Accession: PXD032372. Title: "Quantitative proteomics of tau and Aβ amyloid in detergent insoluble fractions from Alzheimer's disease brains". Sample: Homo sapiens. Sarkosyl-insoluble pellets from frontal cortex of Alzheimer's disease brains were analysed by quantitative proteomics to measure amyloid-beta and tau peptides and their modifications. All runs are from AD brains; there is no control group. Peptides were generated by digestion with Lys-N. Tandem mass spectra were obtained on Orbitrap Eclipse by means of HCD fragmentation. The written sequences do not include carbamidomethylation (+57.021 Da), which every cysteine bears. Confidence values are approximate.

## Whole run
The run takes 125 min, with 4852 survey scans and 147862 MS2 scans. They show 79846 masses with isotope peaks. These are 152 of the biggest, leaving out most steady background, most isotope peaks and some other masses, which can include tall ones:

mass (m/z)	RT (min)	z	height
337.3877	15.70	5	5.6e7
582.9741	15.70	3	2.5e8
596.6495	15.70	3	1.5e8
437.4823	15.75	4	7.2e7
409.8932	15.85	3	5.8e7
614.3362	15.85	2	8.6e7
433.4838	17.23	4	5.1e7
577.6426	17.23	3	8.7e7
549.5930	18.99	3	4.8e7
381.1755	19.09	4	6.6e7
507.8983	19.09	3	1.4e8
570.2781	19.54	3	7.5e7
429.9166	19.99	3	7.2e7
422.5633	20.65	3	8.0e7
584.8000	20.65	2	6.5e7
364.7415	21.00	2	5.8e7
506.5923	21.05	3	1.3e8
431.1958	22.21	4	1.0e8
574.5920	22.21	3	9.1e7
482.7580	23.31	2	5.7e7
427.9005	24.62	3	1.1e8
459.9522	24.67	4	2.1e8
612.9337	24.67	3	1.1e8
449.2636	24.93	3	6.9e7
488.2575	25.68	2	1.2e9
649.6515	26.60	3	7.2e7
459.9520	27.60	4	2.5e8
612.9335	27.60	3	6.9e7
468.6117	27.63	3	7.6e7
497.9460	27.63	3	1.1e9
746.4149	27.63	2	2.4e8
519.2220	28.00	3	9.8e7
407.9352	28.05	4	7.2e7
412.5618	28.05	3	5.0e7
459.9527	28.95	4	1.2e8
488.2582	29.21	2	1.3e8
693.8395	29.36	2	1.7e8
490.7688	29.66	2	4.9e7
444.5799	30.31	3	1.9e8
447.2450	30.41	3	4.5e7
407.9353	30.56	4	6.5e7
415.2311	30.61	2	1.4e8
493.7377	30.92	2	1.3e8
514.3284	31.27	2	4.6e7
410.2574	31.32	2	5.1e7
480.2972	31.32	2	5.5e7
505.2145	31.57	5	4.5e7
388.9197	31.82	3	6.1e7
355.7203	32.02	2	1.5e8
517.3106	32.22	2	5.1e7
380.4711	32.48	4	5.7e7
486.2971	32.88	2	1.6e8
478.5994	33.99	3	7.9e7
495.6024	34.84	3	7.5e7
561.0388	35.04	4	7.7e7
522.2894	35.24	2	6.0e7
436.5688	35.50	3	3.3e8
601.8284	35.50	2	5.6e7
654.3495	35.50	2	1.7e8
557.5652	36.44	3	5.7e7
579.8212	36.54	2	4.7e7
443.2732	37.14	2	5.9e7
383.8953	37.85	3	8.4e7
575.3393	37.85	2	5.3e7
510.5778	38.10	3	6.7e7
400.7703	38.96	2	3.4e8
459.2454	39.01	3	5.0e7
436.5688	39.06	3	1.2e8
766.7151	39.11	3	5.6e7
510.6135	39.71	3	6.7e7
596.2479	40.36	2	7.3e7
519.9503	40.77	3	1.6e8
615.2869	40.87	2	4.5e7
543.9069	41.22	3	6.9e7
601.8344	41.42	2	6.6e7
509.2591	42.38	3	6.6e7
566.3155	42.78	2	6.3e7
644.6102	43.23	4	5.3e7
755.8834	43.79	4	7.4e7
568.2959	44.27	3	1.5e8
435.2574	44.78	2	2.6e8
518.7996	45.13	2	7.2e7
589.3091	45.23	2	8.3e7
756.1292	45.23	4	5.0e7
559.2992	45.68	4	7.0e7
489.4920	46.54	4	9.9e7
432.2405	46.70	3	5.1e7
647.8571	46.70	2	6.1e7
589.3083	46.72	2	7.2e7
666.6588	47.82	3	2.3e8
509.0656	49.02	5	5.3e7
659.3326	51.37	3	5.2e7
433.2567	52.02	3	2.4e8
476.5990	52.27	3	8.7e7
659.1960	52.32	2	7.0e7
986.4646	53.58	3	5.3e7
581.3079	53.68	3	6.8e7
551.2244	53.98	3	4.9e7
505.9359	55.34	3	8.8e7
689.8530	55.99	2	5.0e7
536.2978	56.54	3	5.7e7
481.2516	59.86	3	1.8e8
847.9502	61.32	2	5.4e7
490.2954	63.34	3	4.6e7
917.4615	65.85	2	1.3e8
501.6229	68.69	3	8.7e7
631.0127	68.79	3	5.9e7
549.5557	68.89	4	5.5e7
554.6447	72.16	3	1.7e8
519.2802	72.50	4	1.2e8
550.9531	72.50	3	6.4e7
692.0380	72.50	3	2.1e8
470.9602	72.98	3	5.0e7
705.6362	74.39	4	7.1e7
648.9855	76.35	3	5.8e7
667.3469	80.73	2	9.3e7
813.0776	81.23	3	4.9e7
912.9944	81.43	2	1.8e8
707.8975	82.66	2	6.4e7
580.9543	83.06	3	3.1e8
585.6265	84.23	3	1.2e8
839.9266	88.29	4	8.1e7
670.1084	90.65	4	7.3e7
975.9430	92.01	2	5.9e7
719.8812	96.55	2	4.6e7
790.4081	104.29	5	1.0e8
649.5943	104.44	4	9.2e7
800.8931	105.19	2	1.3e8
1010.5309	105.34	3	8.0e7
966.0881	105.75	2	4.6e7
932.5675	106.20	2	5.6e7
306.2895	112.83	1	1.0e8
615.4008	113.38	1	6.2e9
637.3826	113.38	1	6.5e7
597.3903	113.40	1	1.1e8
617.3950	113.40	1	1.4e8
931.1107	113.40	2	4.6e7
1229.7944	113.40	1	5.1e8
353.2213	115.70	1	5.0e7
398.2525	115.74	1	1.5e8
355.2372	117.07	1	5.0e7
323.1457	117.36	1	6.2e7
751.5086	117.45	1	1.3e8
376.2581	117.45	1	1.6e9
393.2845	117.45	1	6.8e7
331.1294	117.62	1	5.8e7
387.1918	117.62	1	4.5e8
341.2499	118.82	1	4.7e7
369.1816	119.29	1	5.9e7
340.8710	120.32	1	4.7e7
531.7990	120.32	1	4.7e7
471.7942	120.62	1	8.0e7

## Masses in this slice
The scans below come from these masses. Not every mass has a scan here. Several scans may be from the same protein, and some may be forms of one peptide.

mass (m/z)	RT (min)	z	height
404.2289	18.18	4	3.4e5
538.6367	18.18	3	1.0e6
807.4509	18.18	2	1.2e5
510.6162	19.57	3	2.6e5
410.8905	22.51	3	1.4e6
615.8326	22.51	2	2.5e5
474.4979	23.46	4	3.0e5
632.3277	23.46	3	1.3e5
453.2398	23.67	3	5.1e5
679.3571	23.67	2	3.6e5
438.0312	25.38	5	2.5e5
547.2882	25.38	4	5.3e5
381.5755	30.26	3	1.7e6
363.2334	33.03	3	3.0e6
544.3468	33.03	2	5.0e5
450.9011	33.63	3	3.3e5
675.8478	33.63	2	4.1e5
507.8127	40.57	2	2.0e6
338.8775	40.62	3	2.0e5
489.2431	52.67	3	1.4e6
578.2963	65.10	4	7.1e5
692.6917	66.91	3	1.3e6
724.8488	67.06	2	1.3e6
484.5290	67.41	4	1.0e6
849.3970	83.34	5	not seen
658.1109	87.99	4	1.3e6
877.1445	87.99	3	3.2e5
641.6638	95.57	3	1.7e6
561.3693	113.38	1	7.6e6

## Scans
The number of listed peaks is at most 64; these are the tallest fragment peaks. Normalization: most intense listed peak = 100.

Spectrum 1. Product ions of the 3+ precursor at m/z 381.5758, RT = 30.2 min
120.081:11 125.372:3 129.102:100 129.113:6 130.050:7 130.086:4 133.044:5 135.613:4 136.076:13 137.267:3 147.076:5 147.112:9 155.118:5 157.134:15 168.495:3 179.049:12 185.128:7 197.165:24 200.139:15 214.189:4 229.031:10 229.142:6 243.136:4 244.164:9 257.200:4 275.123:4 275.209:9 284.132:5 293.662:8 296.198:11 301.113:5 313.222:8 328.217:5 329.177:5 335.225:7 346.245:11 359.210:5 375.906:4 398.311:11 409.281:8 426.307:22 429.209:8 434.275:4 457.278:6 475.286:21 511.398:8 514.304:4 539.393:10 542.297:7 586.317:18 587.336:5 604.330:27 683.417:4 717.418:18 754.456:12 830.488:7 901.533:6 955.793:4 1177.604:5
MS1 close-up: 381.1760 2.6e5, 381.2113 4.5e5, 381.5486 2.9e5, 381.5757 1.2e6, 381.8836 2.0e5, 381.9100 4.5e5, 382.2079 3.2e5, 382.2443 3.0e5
Assigned peaks:
  147.112 y1 +K
  275.209 y2 +K
  346.245 y3 +A
  475.286 y4 +E
  604.330 y5 +E
  717.418 y6 +L
  359.210 y6^2
  830.488 y7 +L
  901.533 y8 +A
  313.222 b3 +KIA
  426.307 b4 +L
  539.393 b5 +L
  129.102 y1-H2O
  130.086 y1-NH3
  457.278 y4-H2O
  229.142 y4-H2O^2
  586.317 y5-H2O
  293.662 y5-H2O^2
  296.198 b3-NH3
  409.281 b4-NH3
  214.189 a2
  398.311 a4
  511.398 a5
  375.906 p-NH3^3
Call: KIALLEEAKK
Confidence: 99%
Could also be: none

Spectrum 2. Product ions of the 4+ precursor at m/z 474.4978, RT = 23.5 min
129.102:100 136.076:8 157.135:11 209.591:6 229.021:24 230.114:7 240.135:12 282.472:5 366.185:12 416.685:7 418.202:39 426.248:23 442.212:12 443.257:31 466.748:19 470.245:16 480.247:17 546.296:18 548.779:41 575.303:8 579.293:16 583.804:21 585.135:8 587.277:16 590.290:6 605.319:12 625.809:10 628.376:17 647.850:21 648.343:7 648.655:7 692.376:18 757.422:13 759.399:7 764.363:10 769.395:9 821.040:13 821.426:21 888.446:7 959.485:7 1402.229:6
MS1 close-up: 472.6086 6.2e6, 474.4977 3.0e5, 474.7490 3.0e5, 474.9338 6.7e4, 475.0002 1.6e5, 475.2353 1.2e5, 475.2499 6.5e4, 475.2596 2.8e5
Assigned peaks:
  418.202 y4
  546.296 y5 +K
  759.399 y7 +NV
  888.446 y8 +E
  959.485 y9 +A
  480.247 y9^2
  548.779 y10^2 +H
  366.185 y10^3
  605.319 y11^2 +L
  769.395 y14^2 +NDV
  587.277 b5
  625.809 b11^2
  470.245 p-NH3^4
Call: KTQNDVLHAENVKAGRD
Confidence: 99%
Could also be: none

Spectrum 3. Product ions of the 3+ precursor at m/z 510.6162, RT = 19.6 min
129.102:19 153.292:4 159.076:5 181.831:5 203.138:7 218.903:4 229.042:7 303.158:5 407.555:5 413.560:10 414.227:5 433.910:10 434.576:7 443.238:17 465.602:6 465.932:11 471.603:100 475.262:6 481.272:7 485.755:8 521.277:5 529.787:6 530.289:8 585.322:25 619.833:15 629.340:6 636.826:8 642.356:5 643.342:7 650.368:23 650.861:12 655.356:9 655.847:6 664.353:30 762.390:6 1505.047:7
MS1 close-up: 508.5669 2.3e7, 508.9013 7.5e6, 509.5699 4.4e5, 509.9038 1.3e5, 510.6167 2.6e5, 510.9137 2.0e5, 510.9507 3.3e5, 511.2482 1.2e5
Assigned peaks:
  203.138 y2 +IA
  485.755 b8^2
  521.277 b9^2 +A
  585.322 b10^2 +K
  664.353 b12^2 +SA
  619.833 b11-H2O^2
  655.356 b12-H2O^2
  655.847 b12-NH3^2
Call: KERRAAEEAKSAIA
Confidence: 90%
Could also be: none

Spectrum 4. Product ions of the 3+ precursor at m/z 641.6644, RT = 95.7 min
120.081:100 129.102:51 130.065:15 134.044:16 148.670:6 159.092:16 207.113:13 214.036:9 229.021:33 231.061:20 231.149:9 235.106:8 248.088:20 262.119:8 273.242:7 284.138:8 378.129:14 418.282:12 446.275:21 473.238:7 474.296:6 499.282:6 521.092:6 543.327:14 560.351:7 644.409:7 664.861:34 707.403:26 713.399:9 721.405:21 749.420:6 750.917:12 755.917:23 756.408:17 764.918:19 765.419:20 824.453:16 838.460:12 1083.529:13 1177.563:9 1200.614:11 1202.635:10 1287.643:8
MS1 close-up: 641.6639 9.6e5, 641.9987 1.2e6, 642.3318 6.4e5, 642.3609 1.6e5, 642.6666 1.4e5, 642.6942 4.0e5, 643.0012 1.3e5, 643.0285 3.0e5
Assigned peaks:
  134.044 y1 +D
  248.088 y2 +N
  446.275 b4
  543.327 b5 +P
  473.238 b8^2 +WSE
  664.861 b11^2 +IRN
  721.405 b12^2 +I
  764.918 b13^2 +S
  838.460 b14^2 +F
  231.061 y2-NH3
  378.129 y3-NH3
  1177.563 y10-NH3
  755.917 b13-H2O^2
  756.408 b13-NH3^2
  418.282 a4
  207.113 int SF-CO
  235.106 int SF
  262.119 int FN
  284.138 int PW
  120.081 imm F
  159.092 imm W
  765.419 b13^2 13C
Call: KIGFPWSEIRNISFND
Confidence: 99%
Could also be: none

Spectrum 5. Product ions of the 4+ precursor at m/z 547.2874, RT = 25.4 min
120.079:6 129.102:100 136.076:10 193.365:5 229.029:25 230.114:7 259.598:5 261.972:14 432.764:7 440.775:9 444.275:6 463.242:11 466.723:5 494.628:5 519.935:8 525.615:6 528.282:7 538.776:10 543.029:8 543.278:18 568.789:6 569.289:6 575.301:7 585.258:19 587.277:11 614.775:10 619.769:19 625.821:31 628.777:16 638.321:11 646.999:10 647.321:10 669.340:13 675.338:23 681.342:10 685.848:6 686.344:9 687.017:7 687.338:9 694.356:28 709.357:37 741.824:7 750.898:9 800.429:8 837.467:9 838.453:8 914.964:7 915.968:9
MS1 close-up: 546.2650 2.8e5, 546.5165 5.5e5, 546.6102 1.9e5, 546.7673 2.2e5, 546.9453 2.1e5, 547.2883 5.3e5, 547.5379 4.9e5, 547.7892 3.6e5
Relative to scan 2, the neutral mass is about 291.16 Da heavier. Recurring here: that scan's b5 and b11^2. Moved by the same mass, divided by the ion's charge: that scan's y4 to 709.357 (y6 here), y5 to 837.467 (y7 here), y10^2 to 694.356 (y12^2 here), y10^3 to 463.242 (y12^3 here), y11^2 to 750.898 (y13^2 here).
Assigned peaks:
  638.321 y5
  709.357 y6 +A
  837.467 y7 +K
  694.356 y12^2
  463.242 y12^3
  750.898 y13^2 +L
  800.429 y14^2 +V
  914.964 y16^2 +ND
  587.277 b5
  686.344 b6 +V
  568.789 b10^2
  625.821 b11^2 +N
  675.338 b12^2 +V
  685.848 y12-NH3^2
  543.029 p-NH3^4
  136.076 imm Y
  543.278 p-NH3^4 13C
  569.289 b10^2 13C
Call: KTQNDVLHAENVKAGRDKY
Confidence: 99%
Could also be: none

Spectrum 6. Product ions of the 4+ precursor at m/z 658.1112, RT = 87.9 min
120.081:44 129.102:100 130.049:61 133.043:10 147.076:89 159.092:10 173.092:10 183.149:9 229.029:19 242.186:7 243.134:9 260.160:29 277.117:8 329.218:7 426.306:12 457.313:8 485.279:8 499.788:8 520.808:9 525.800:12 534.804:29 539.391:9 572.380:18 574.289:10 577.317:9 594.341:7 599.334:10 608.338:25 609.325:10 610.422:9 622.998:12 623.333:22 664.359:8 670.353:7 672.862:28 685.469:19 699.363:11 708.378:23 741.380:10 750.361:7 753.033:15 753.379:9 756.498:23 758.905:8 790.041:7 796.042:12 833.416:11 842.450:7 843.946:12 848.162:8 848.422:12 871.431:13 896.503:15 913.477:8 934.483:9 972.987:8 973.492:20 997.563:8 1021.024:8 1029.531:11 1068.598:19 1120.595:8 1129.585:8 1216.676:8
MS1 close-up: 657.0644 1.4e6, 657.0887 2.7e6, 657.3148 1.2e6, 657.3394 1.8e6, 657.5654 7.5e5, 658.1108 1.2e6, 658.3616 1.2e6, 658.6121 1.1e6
Assigned peaks:
  147.076 y1 +Q
  260.160 y2 +L
  572.380 y5 +KAL
  756.498 y7 +AI
  329.218 b3 +KTV
  457.313 b4 +K
  997.563 b10
  1068.598 b11 +A
  534.804 b11^2
  608.338 b12^2 +F
  672.862 b13^2 +E
  708.378 b14^2 +A
  758.905 b15^2 +T
  972.987 b19^2
  1029.531 b20^2 +I
  130.049 y1-NH3
  243.134 y2-NH3
  525.800 b11-H2O^2
  599.334 b12-H2O^2
  1021.024 b20-NH3^2
  173.092 int TA
  242.186 int IK
  277.117 int FE
  426.306 int IKAL
  120.081 imm F
Call: KTVKGPDGLTAFEATDNQAIKALLQ
Confidence: 99%
Could also be: none

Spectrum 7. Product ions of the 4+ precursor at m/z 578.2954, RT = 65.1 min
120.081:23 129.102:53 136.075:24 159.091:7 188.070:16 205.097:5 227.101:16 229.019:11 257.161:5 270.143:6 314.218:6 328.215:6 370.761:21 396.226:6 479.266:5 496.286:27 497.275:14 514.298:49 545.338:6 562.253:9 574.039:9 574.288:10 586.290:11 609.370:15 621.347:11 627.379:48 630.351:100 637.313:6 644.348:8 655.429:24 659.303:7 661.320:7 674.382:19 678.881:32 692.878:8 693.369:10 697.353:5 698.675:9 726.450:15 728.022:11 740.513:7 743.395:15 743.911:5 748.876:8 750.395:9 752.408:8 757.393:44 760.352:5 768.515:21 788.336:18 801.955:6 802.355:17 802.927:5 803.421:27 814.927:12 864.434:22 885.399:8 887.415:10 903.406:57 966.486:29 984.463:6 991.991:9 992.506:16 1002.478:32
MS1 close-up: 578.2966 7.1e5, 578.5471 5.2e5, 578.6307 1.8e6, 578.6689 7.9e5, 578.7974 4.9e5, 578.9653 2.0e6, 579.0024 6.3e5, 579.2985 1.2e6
Assigned peaks:
  205.097 y1 +W
  637.313 y4 +REF
  750.395 y5 +L
  864.434 y6 +N
  991.991 y15^2
  728.022 y17^3 +AQ
  586.290 b10^2
  574.039 p-NH3^4
  120.081 imm F
  159.091 imm W
  574.288 p-NH3^4 13C
Call: KAQEIDRSNEFKNLREFW
Confidence: 90%
Could also be: none
Likely also present: KRISGLIYEETRGVL (3+, m/z 578.67): y5 545.338, b6 655.429, y6 674.382, b7 768.515, y7 803.421, y8 966.486

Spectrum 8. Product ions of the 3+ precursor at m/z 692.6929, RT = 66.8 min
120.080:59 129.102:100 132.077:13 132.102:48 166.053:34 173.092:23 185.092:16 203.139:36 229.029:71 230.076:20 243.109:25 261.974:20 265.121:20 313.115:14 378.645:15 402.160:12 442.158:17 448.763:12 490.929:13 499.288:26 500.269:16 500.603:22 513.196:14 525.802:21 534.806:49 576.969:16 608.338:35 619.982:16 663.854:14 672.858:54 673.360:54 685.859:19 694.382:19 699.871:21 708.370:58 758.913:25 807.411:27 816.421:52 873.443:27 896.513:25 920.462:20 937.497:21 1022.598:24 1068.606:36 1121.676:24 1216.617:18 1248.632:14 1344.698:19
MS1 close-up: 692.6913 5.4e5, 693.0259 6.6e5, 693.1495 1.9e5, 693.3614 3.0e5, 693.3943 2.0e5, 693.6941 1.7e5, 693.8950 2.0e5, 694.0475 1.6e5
Against scan 6, the neutral mass is about 553.36 Da lighter. Recurring here: that scan's b11, b11^2, b12^2, b13^2, b14^2 and b15^2. Shifted by that mass: that scan's y7 to 203.139 (y2 here).
Assigned peaks:
  132.102 y1 +I
  203.139 y2 +A
  896.513 b9
  448.763 b9^2
  499.288 b10^2 +T
  1068.606 b11 +A
  534.806 b11^2
  608.338 b12^2 +F
  1344.698 b13 +E
  672.858 b13^2
  708.370 b14^2 +A
  758.913 b15^2 +T
  816.421 b16^2 +D
  873.443 b17^2 +N
  525.802 b11-H2O^2
  663.854 b13-H2O^2
  699.871 b14-NH3^2
  807.411 b16-H2O^2
  173.092 int TA
  230.076 int DN
  243.109 int NQ
  402.160 int ATDN
  120.080 imm F
  673.360 b13^2 13C
Call: KTVKGPDGLTAFEATDNQAI
Confidence: 99%
Could also be: none

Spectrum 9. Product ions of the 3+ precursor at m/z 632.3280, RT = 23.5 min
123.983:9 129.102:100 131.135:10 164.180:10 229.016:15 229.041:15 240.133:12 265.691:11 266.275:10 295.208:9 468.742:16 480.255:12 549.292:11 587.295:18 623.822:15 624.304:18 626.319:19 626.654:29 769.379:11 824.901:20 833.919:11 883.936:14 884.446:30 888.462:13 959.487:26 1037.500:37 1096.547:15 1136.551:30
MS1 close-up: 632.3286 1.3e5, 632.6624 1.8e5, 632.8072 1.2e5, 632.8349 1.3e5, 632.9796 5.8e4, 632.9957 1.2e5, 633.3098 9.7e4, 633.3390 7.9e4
The same neutral mass as scan 2, in a different charge state and at about the same time. Recurring here: scan 2's y8, y9, y9^2 and y14^2.
Assigned peaks:
  888.462 y8
  959.487 y9 +A
  480.255 y9^2
  1096.547 y10 +H
  769.379 y14^2
  883.936 y16^2 +TQ
  468.742 b8^2
  1136.551 b10 +AE
  824.901 y15-NH3^2
  626.319 p-H2O^3
  626.654 p-NH3^3
Call: KTQNDVLHAENVKAGRD
Confidence: 90%
Could also be: none

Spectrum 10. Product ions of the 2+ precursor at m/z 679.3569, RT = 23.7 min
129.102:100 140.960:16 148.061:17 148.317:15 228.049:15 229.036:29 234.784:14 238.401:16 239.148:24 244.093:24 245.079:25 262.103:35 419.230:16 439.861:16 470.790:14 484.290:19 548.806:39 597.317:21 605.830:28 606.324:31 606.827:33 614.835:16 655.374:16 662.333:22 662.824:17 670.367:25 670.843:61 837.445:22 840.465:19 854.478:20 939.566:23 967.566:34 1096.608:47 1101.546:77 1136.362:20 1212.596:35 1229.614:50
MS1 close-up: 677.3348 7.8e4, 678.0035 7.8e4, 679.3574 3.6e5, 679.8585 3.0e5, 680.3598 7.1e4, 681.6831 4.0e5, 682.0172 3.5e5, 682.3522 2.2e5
Assigned peaks:
  148.061 y1 +E
  262.103 y2 +N
  1101.546 y9
  1229.614 y10 +Q
  854.478 b7
  967.566 b8 +L
  484.290 b8^2
  1096.608 b9 +E
  548.806 b9^2
  605.830 b10^2 +N
  244.093 y2-H2O
  245.079 y2-NH3
  1212.596 y10-NH3
  239.148 b2-H2O
  837.445 b7-NH3
  419.230 b7-NH3^2
  597.317 b10-NH3^2
  939.566 a8
  670.843 p-NH3^2
Call: KQLERAQLENE
Confidence: 99%
Could also be: none

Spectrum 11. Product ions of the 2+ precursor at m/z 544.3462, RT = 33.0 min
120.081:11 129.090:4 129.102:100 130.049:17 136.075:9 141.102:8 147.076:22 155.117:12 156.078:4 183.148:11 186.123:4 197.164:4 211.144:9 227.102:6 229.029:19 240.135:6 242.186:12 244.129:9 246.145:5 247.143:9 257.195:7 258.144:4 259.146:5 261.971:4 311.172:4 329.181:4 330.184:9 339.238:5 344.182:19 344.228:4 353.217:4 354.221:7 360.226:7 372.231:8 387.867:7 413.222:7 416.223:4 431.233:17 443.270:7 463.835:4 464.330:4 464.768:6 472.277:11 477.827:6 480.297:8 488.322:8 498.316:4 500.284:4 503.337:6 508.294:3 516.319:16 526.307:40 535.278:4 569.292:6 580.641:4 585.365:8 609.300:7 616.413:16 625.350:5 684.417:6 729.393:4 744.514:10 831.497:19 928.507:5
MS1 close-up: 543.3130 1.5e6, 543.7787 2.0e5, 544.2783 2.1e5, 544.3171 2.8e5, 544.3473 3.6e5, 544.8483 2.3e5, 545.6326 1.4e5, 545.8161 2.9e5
Assigned peaks:
  344.182 y3 +PID
  472.277 y4 +K
  585.365 y5 +I
  684.417 y6 +V
  831.497 y7 +F
  480.297 y8^2 +K
  257.195 b2 +KK
  503.337 b4 +FV
  616.413 b5 +I
  744.514 b6 +K
  477.827 b8^2 +PI
  339.238 int IKP
  360.226 int FVI
  488.322 int KFVI
  120.081 imm F
Call: KKFVIKPID
Confidence: 99%
Could also be: none

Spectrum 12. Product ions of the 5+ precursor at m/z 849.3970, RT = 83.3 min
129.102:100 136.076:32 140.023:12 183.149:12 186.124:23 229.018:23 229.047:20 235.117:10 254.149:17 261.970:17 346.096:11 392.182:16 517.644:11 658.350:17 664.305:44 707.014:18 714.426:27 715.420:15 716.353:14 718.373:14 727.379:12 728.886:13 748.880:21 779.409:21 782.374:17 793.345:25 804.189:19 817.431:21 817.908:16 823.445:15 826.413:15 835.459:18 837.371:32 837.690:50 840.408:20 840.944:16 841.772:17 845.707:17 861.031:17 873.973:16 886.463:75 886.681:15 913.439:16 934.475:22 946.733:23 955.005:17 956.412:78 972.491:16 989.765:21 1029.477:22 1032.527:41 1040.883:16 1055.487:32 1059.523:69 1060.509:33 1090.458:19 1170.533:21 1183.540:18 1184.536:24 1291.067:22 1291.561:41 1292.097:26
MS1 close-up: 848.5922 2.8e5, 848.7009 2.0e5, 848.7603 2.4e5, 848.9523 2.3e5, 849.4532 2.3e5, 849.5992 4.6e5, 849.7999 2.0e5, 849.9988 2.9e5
Assigned peaks: no ion series assigned
Call: no confident match

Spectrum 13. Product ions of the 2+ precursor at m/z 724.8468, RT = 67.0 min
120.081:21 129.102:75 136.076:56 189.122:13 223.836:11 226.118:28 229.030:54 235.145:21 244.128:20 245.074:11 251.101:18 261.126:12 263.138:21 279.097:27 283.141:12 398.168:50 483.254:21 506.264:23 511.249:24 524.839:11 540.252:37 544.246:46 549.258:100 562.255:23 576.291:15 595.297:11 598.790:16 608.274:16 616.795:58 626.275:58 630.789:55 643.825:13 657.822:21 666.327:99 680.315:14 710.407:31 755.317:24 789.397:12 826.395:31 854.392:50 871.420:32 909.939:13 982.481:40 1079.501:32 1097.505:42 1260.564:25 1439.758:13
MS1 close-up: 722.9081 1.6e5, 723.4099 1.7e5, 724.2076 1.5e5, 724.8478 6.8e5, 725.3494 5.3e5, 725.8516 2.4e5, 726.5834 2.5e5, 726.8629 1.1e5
Assigned peaks:
  189.122 y2 +VA
  226.118 b2 +KN[Ammonia-loss]
  283.141 b3 +G
  398.168 b4 +D
  511.249 b5 +L
  626.275 b6 +D
  755.317 b7 +E
  854.392 b8 +V
  982.481 b9 +K
  1097.505 b10 +D
  549.258 b10^2
  1260.564 b11 +Y
  630.789 b11^2
  1079.501 b10-H2O
  540.252 b10-H2O^2
  483.254 a5
  826.395 a8
  235.145 int YV-CO
  244.128 int KD
  245.074 int DE
  251.101 int DY-CO
  263.138 int YV
  279.097 int DY
  136.076 imm Y
Call: KN[Ammonia-loss]GDLDEVKDYVA
Confidence: 70%
Could also be: none

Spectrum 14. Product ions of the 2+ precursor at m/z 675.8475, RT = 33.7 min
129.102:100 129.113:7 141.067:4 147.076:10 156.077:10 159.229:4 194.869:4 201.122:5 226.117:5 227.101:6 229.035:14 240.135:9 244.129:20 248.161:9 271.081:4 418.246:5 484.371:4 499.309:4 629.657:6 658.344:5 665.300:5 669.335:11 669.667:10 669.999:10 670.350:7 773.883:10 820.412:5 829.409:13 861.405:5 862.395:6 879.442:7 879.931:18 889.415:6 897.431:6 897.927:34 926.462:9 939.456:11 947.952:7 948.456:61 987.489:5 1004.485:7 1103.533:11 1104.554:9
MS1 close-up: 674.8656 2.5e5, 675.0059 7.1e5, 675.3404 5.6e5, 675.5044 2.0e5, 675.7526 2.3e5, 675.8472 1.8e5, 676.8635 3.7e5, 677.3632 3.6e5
Assigned peaks:
  248.161 y2 +KT
  1004.485 y9
  418.246 b4
  861.405 b8
  1103.533 b10 +LE
Call: KAFAAQEDLEKT
Confidence: 90%
Could also be: none

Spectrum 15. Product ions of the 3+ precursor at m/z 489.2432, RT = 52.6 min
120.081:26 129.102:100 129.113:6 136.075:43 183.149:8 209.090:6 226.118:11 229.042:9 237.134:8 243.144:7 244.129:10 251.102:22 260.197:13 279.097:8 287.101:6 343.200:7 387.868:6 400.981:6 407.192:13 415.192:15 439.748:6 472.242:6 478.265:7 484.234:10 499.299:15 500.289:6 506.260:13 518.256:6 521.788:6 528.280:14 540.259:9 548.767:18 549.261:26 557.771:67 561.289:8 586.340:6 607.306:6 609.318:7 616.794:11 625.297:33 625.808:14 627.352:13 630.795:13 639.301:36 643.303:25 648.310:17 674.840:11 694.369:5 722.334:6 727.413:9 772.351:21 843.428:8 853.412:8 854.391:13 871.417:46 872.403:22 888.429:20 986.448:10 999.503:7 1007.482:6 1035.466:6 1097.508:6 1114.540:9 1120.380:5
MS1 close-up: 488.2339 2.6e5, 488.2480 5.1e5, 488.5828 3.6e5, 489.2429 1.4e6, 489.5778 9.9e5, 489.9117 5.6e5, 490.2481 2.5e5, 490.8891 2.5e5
Assigned peaks:
  694.369 y6
  243.144 b2 +KN
  415.192 b4 +GD
  528.280 b5 +L
  643.303 b6 +D
  772.351 b7 +E
  871.417 b8 +V
  999.503 b9 +K
  1114.540 b10 +D
  557.771 b10^2
  639.301 b11^2 +Y
  226.118 b2-NH3
  625.297 b6-H2O
  853.412 b8-H2O
  854.391 b8-NH3
  1097.508 b10-NH3
  548.767 b10-H2O^2
  549.261 b10-NH3^2
  630.795 b11-NH3^2
  244.129 int KD
  251.102 int DY-CO
  279.097 int DY
  407.192 int KDY
  472.242 int DEVK
  506.260 int VKDY
  136.075 imm Y
Call: KNGDLDEVKDYVA
Confidence: 99%
Could also be: none

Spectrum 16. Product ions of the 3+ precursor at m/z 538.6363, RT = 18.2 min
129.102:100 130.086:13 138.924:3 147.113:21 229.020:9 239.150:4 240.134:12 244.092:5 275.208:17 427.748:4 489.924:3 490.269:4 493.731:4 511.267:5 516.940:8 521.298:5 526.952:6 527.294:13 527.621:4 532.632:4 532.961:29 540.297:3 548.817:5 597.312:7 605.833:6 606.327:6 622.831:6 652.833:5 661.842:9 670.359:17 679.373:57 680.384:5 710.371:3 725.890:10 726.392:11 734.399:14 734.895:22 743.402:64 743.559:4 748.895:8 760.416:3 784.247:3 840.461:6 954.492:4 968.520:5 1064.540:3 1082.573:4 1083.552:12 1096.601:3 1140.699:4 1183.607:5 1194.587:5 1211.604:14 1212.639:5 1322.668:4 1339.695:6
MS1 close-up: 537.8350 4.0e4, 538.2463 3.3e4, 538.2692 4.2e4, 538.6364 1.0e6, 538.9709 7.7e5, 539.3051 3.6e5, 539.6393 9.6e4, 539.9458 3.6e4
Compared with scan 10, this peptide measures about 256.19 Da heavier. Recurring here: that scan's b9, b9^2 and b10^2.
Assigned peaks:
  147.113 y1 +K
  275.208 y2 +K
  760.416 y6
  622.831 y10^2
  679.373 y11^2 +L
  743.402 y12^2 +Q
  427.748 b7^2
  1096.601 b9 +LE
  548.817 b9^2
  605.833 b10^2 +N
  1339.695 b11 +E
  670.359 b11^2
  734.399 b12^2 +K
  129.102 y1-H2O
  130.086 y1-NH3
  734.895 y12-NH3^2
  239.150 b2-H2O
  240.134 b2-NH3
  540.297 b9-NH3^2
  597.312 b10-NH3^2
  1322.668 b11-NH3
  661.842 b11-NH3^2
  725.890 b12-NH3^2
  532.632 p-H2O^3
  532.961 p-NH3^3
  244.092 int EN
  527.294 int QLER
  726.392 b12-NH3^2 13C
Call: KQLERAQLENEKK
Confidence: 99%
Could also be: none

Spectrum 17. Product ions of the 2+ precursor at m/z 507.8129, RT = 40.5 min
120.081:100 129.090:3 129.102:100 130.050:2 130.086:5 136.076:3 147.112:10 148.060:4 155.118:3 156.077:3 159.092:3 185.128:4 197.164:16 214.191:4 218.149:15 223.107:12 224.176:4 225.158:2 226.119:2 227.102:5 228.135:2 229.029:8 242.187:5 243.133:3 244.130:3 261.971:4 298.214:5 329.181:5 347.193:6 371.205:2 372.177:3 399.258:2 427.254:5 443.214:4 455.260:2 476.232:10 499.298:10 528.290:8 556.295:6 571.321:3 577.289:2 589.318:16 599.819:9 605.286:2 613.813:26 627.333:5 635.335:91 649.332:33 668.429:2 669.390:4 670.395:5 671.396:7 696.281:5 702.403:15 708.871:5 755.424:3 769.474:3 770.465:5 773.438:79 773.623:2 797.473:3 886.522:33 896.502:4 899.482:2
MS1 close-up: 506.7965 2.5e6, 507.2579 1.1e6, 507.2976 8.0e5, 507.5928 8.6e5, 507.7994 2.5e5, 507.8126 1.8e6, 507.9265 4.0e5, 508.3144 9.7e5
Relative to scan 1, this peptide measures about 128.09 Da lighter. Shared peaks include that scan's y1. Moved by the same mass: that scan's y3 to 218.149 (y2 here), y4 to 347.193 (y3 here), y5 to 476.232 (y4 here), y6 to 589.318 (y5 here), y7 to 702.403 (y6 here).
Assigned peaks:
  147.112 y1 +K
  218.149 y2 +A
  347.193 y3 +E
  476.232 y4 +E
  589.318 y5 +L
  702.403 y6 +L
  773.438 y7 +A
  886.522 y8 +I
  242.187 b2 +KI
  668.429 b6
  797.473 b7 +E
  129.102 y1-H2O
  130.086 y1-NH3
  329.181 y3-H2O
  755.424 y7-H2O
  224.176 b2-H2O
  225.158 b2-NH3
  214.191 a2
  499.298 p-NH3^2
  298.214 int IAL
  372.177 int LEE
  427.254 int ALLE
  443.214 int LEEA
Call: KIALLEEAK
Confidence: 99%
Could also be: none

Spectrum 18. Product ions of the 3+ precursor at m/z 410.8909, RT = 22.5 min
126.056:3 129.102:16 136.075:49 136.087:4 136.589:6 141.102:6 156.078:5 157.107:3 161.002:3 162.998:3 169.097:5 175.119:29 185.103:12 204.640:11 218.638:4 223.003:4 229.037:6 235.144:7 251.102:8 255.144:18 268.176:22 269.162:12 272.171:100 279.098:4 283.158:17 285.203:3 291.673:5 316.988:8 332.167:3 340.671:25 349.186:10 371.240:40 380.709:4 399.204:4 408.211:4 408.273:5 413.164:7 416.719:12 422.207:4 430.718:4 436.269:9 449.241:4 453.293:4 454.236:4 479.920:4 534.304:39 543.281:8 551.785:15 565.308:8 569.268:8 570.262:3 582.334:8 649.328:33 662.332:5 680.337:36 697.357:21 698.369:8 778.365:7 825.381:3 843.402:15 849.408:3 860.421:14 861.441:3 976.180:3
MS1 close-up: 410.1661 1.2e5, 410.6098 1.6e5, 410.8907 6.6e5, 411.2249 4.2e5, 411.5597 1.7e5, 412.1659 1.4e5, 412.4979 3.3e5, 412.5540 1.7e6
Assigned peaks:
  175.119 y1 +R
  272.171 y2 +P
  136.589 y2^2
  371.240 y3 +V
  534.304 y4 +Y
  649.328 y5 +D
  778.365 y6 +E
  849.408 y7 +A
  551.785 y9^2 +RP
  285.203 b2 +KR
  453.293 b4 +PA
  582.334 b5 +E
  291.673 b5^2
  697.357 b6 +D
  349.186 b6^2
  860.421 b7 +Y
  430.718 b7^2
  157.107 y1-H2O
  255.144 y2-NH3
  268.176 b2-NH3
  436.269 b4-NH3
  218.638 b4-NH3^2
  565.308 b5-NH3
  283.158 b5-NH3^2
  680.337 b6-NH3
  340.671 b6-NH3^2
  843.402 b7-NH3
  422.207 b7-NH3^2
  141.102 int PA-CO
  169.097 int PA
  251.102 int DY-CO
  279.098 int DY
  413.164 int PAED
  136.075 imm Y
Call: KRPAEDYVPR
Confidence: 99%
Could also be: none

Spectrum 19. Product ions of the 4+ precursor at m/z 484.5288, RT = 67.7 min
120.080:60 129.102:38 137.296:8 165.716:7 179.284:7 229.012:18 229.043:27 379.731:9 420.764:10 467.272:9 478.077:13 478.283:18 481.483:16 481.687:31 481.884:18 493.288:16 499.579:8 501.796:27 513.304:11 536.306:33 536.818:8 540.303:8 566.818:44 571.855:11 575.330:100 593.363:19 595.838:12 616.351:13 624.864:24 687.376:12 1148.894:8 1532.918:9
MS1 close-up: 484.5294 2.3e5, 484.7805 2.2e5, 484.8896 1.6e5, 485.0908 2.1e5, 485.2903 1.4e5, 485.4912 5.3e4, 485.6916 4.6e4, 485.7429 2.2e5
Assigned peaks:
  501.796 y8^2
  575.330 y9^2 +F
  624.864 y10^2 +V
  129.102 b2^2 +KK
  687.376 b6
  493.288 y8-NH3^2
  566.818 y9-NH3^2
  616.351 y10-NH3^2
  120.080 imm F
Call: KKAPDFVFYAPRLRIN
Confidence: 90%
Could also be: none

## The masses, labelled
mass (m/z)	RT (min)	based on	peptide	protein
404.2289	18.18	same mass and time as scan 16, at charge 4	KQLERAQLENEKK	RDX
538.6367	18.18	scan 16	KQLERAQLENEKK	RDX
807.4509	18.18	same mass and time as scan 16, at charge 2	KQLERAQLENEKK	RDX
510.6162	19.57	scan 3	KERRAAEEAKSAIA	RDX
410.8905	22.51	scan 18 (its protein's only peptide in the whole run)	KRPAEDYVPR	TCEAL3 (or a close relative) (rests on one peptide)
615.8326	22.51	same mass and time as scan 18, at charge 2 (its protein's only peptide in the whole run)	KRPAEDYVPR	TCEAL3 (or a close relative) (rests on one peptide)
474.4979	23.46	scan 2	KTQNDVLHAENVKAGRD	RDX
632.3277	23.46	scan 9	KTQNDVLHAENVKAGRD	RDX
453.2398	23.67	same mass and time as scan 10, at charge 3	KQLERAQLENE	RDX
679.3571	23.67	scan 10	KQLERAQLENE	RDX
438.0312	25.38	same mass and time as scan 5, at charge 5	KTQNDVLHAENVKAGRDKY	RDX
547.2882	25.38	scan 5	KTQNDVLHAENVKAGRDKY	RDX
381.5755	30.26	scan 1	KIALLEEAKK	RDX
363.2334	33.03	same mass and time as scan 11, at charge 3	KKFVIKPID	RDX (or a close relative)
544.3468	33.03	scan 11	KKFVIKPID	RDX (or a close relative)
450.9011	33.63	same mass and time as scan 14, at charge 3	KAFAAQEDLEKT	RDX
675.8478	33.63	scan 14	KAFAAQEDLEKT	RDX
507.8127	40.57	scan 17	KIALLEEAK	RDX
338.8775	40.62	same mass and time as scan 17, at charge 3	KIALLEEAK	RDX
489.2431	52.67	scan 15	KNGDLDEVKDYVA	MTPN
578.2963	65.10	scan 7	KAQEIDRSNEFKNLREFW	IVD
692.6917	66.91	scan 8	KTVKGPDGLTAFEATDNQAI	MTPN
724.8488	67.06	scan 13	KN[Ammonia-loss]GDLDEVKDYVA (uncertain)	MTPN, if the peptide is right
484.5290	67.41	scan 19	KKAPDFVFYAPRLRIN	RDX (or a close relative)
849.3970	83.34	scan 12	unlabelled	-
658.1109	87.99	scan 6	KTVKGPDGLTAFEATDNQAIKALLQ	MTPN
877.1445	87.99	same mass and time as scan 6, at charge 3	KTVKGPDGLTAFEATDNQAIKALLQ	MTPN
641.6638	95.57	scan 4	KIGFPWSEIRNISFND	RDX (or a close relative)
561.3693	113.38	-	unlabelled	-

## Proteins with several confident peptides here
- Scans 1, 2, 3, 4, 5, 9, 10, 11, 14, 16, 17 and 19: 11 peptides of Radixin (RDX, P35241). These scans cover residues 237-277, 316-328, 391-404, 427-436, 448-459 and 544-562 of its 583 residues. 3 of the peptides could also come from a close relative.
- Scans 6, 8 and 15: 3 peptides of Myotrophin (MTPN, P58546). These scans cover residues 11-23 and 94-118 of its 118 residues. Scan 13 may belong here too.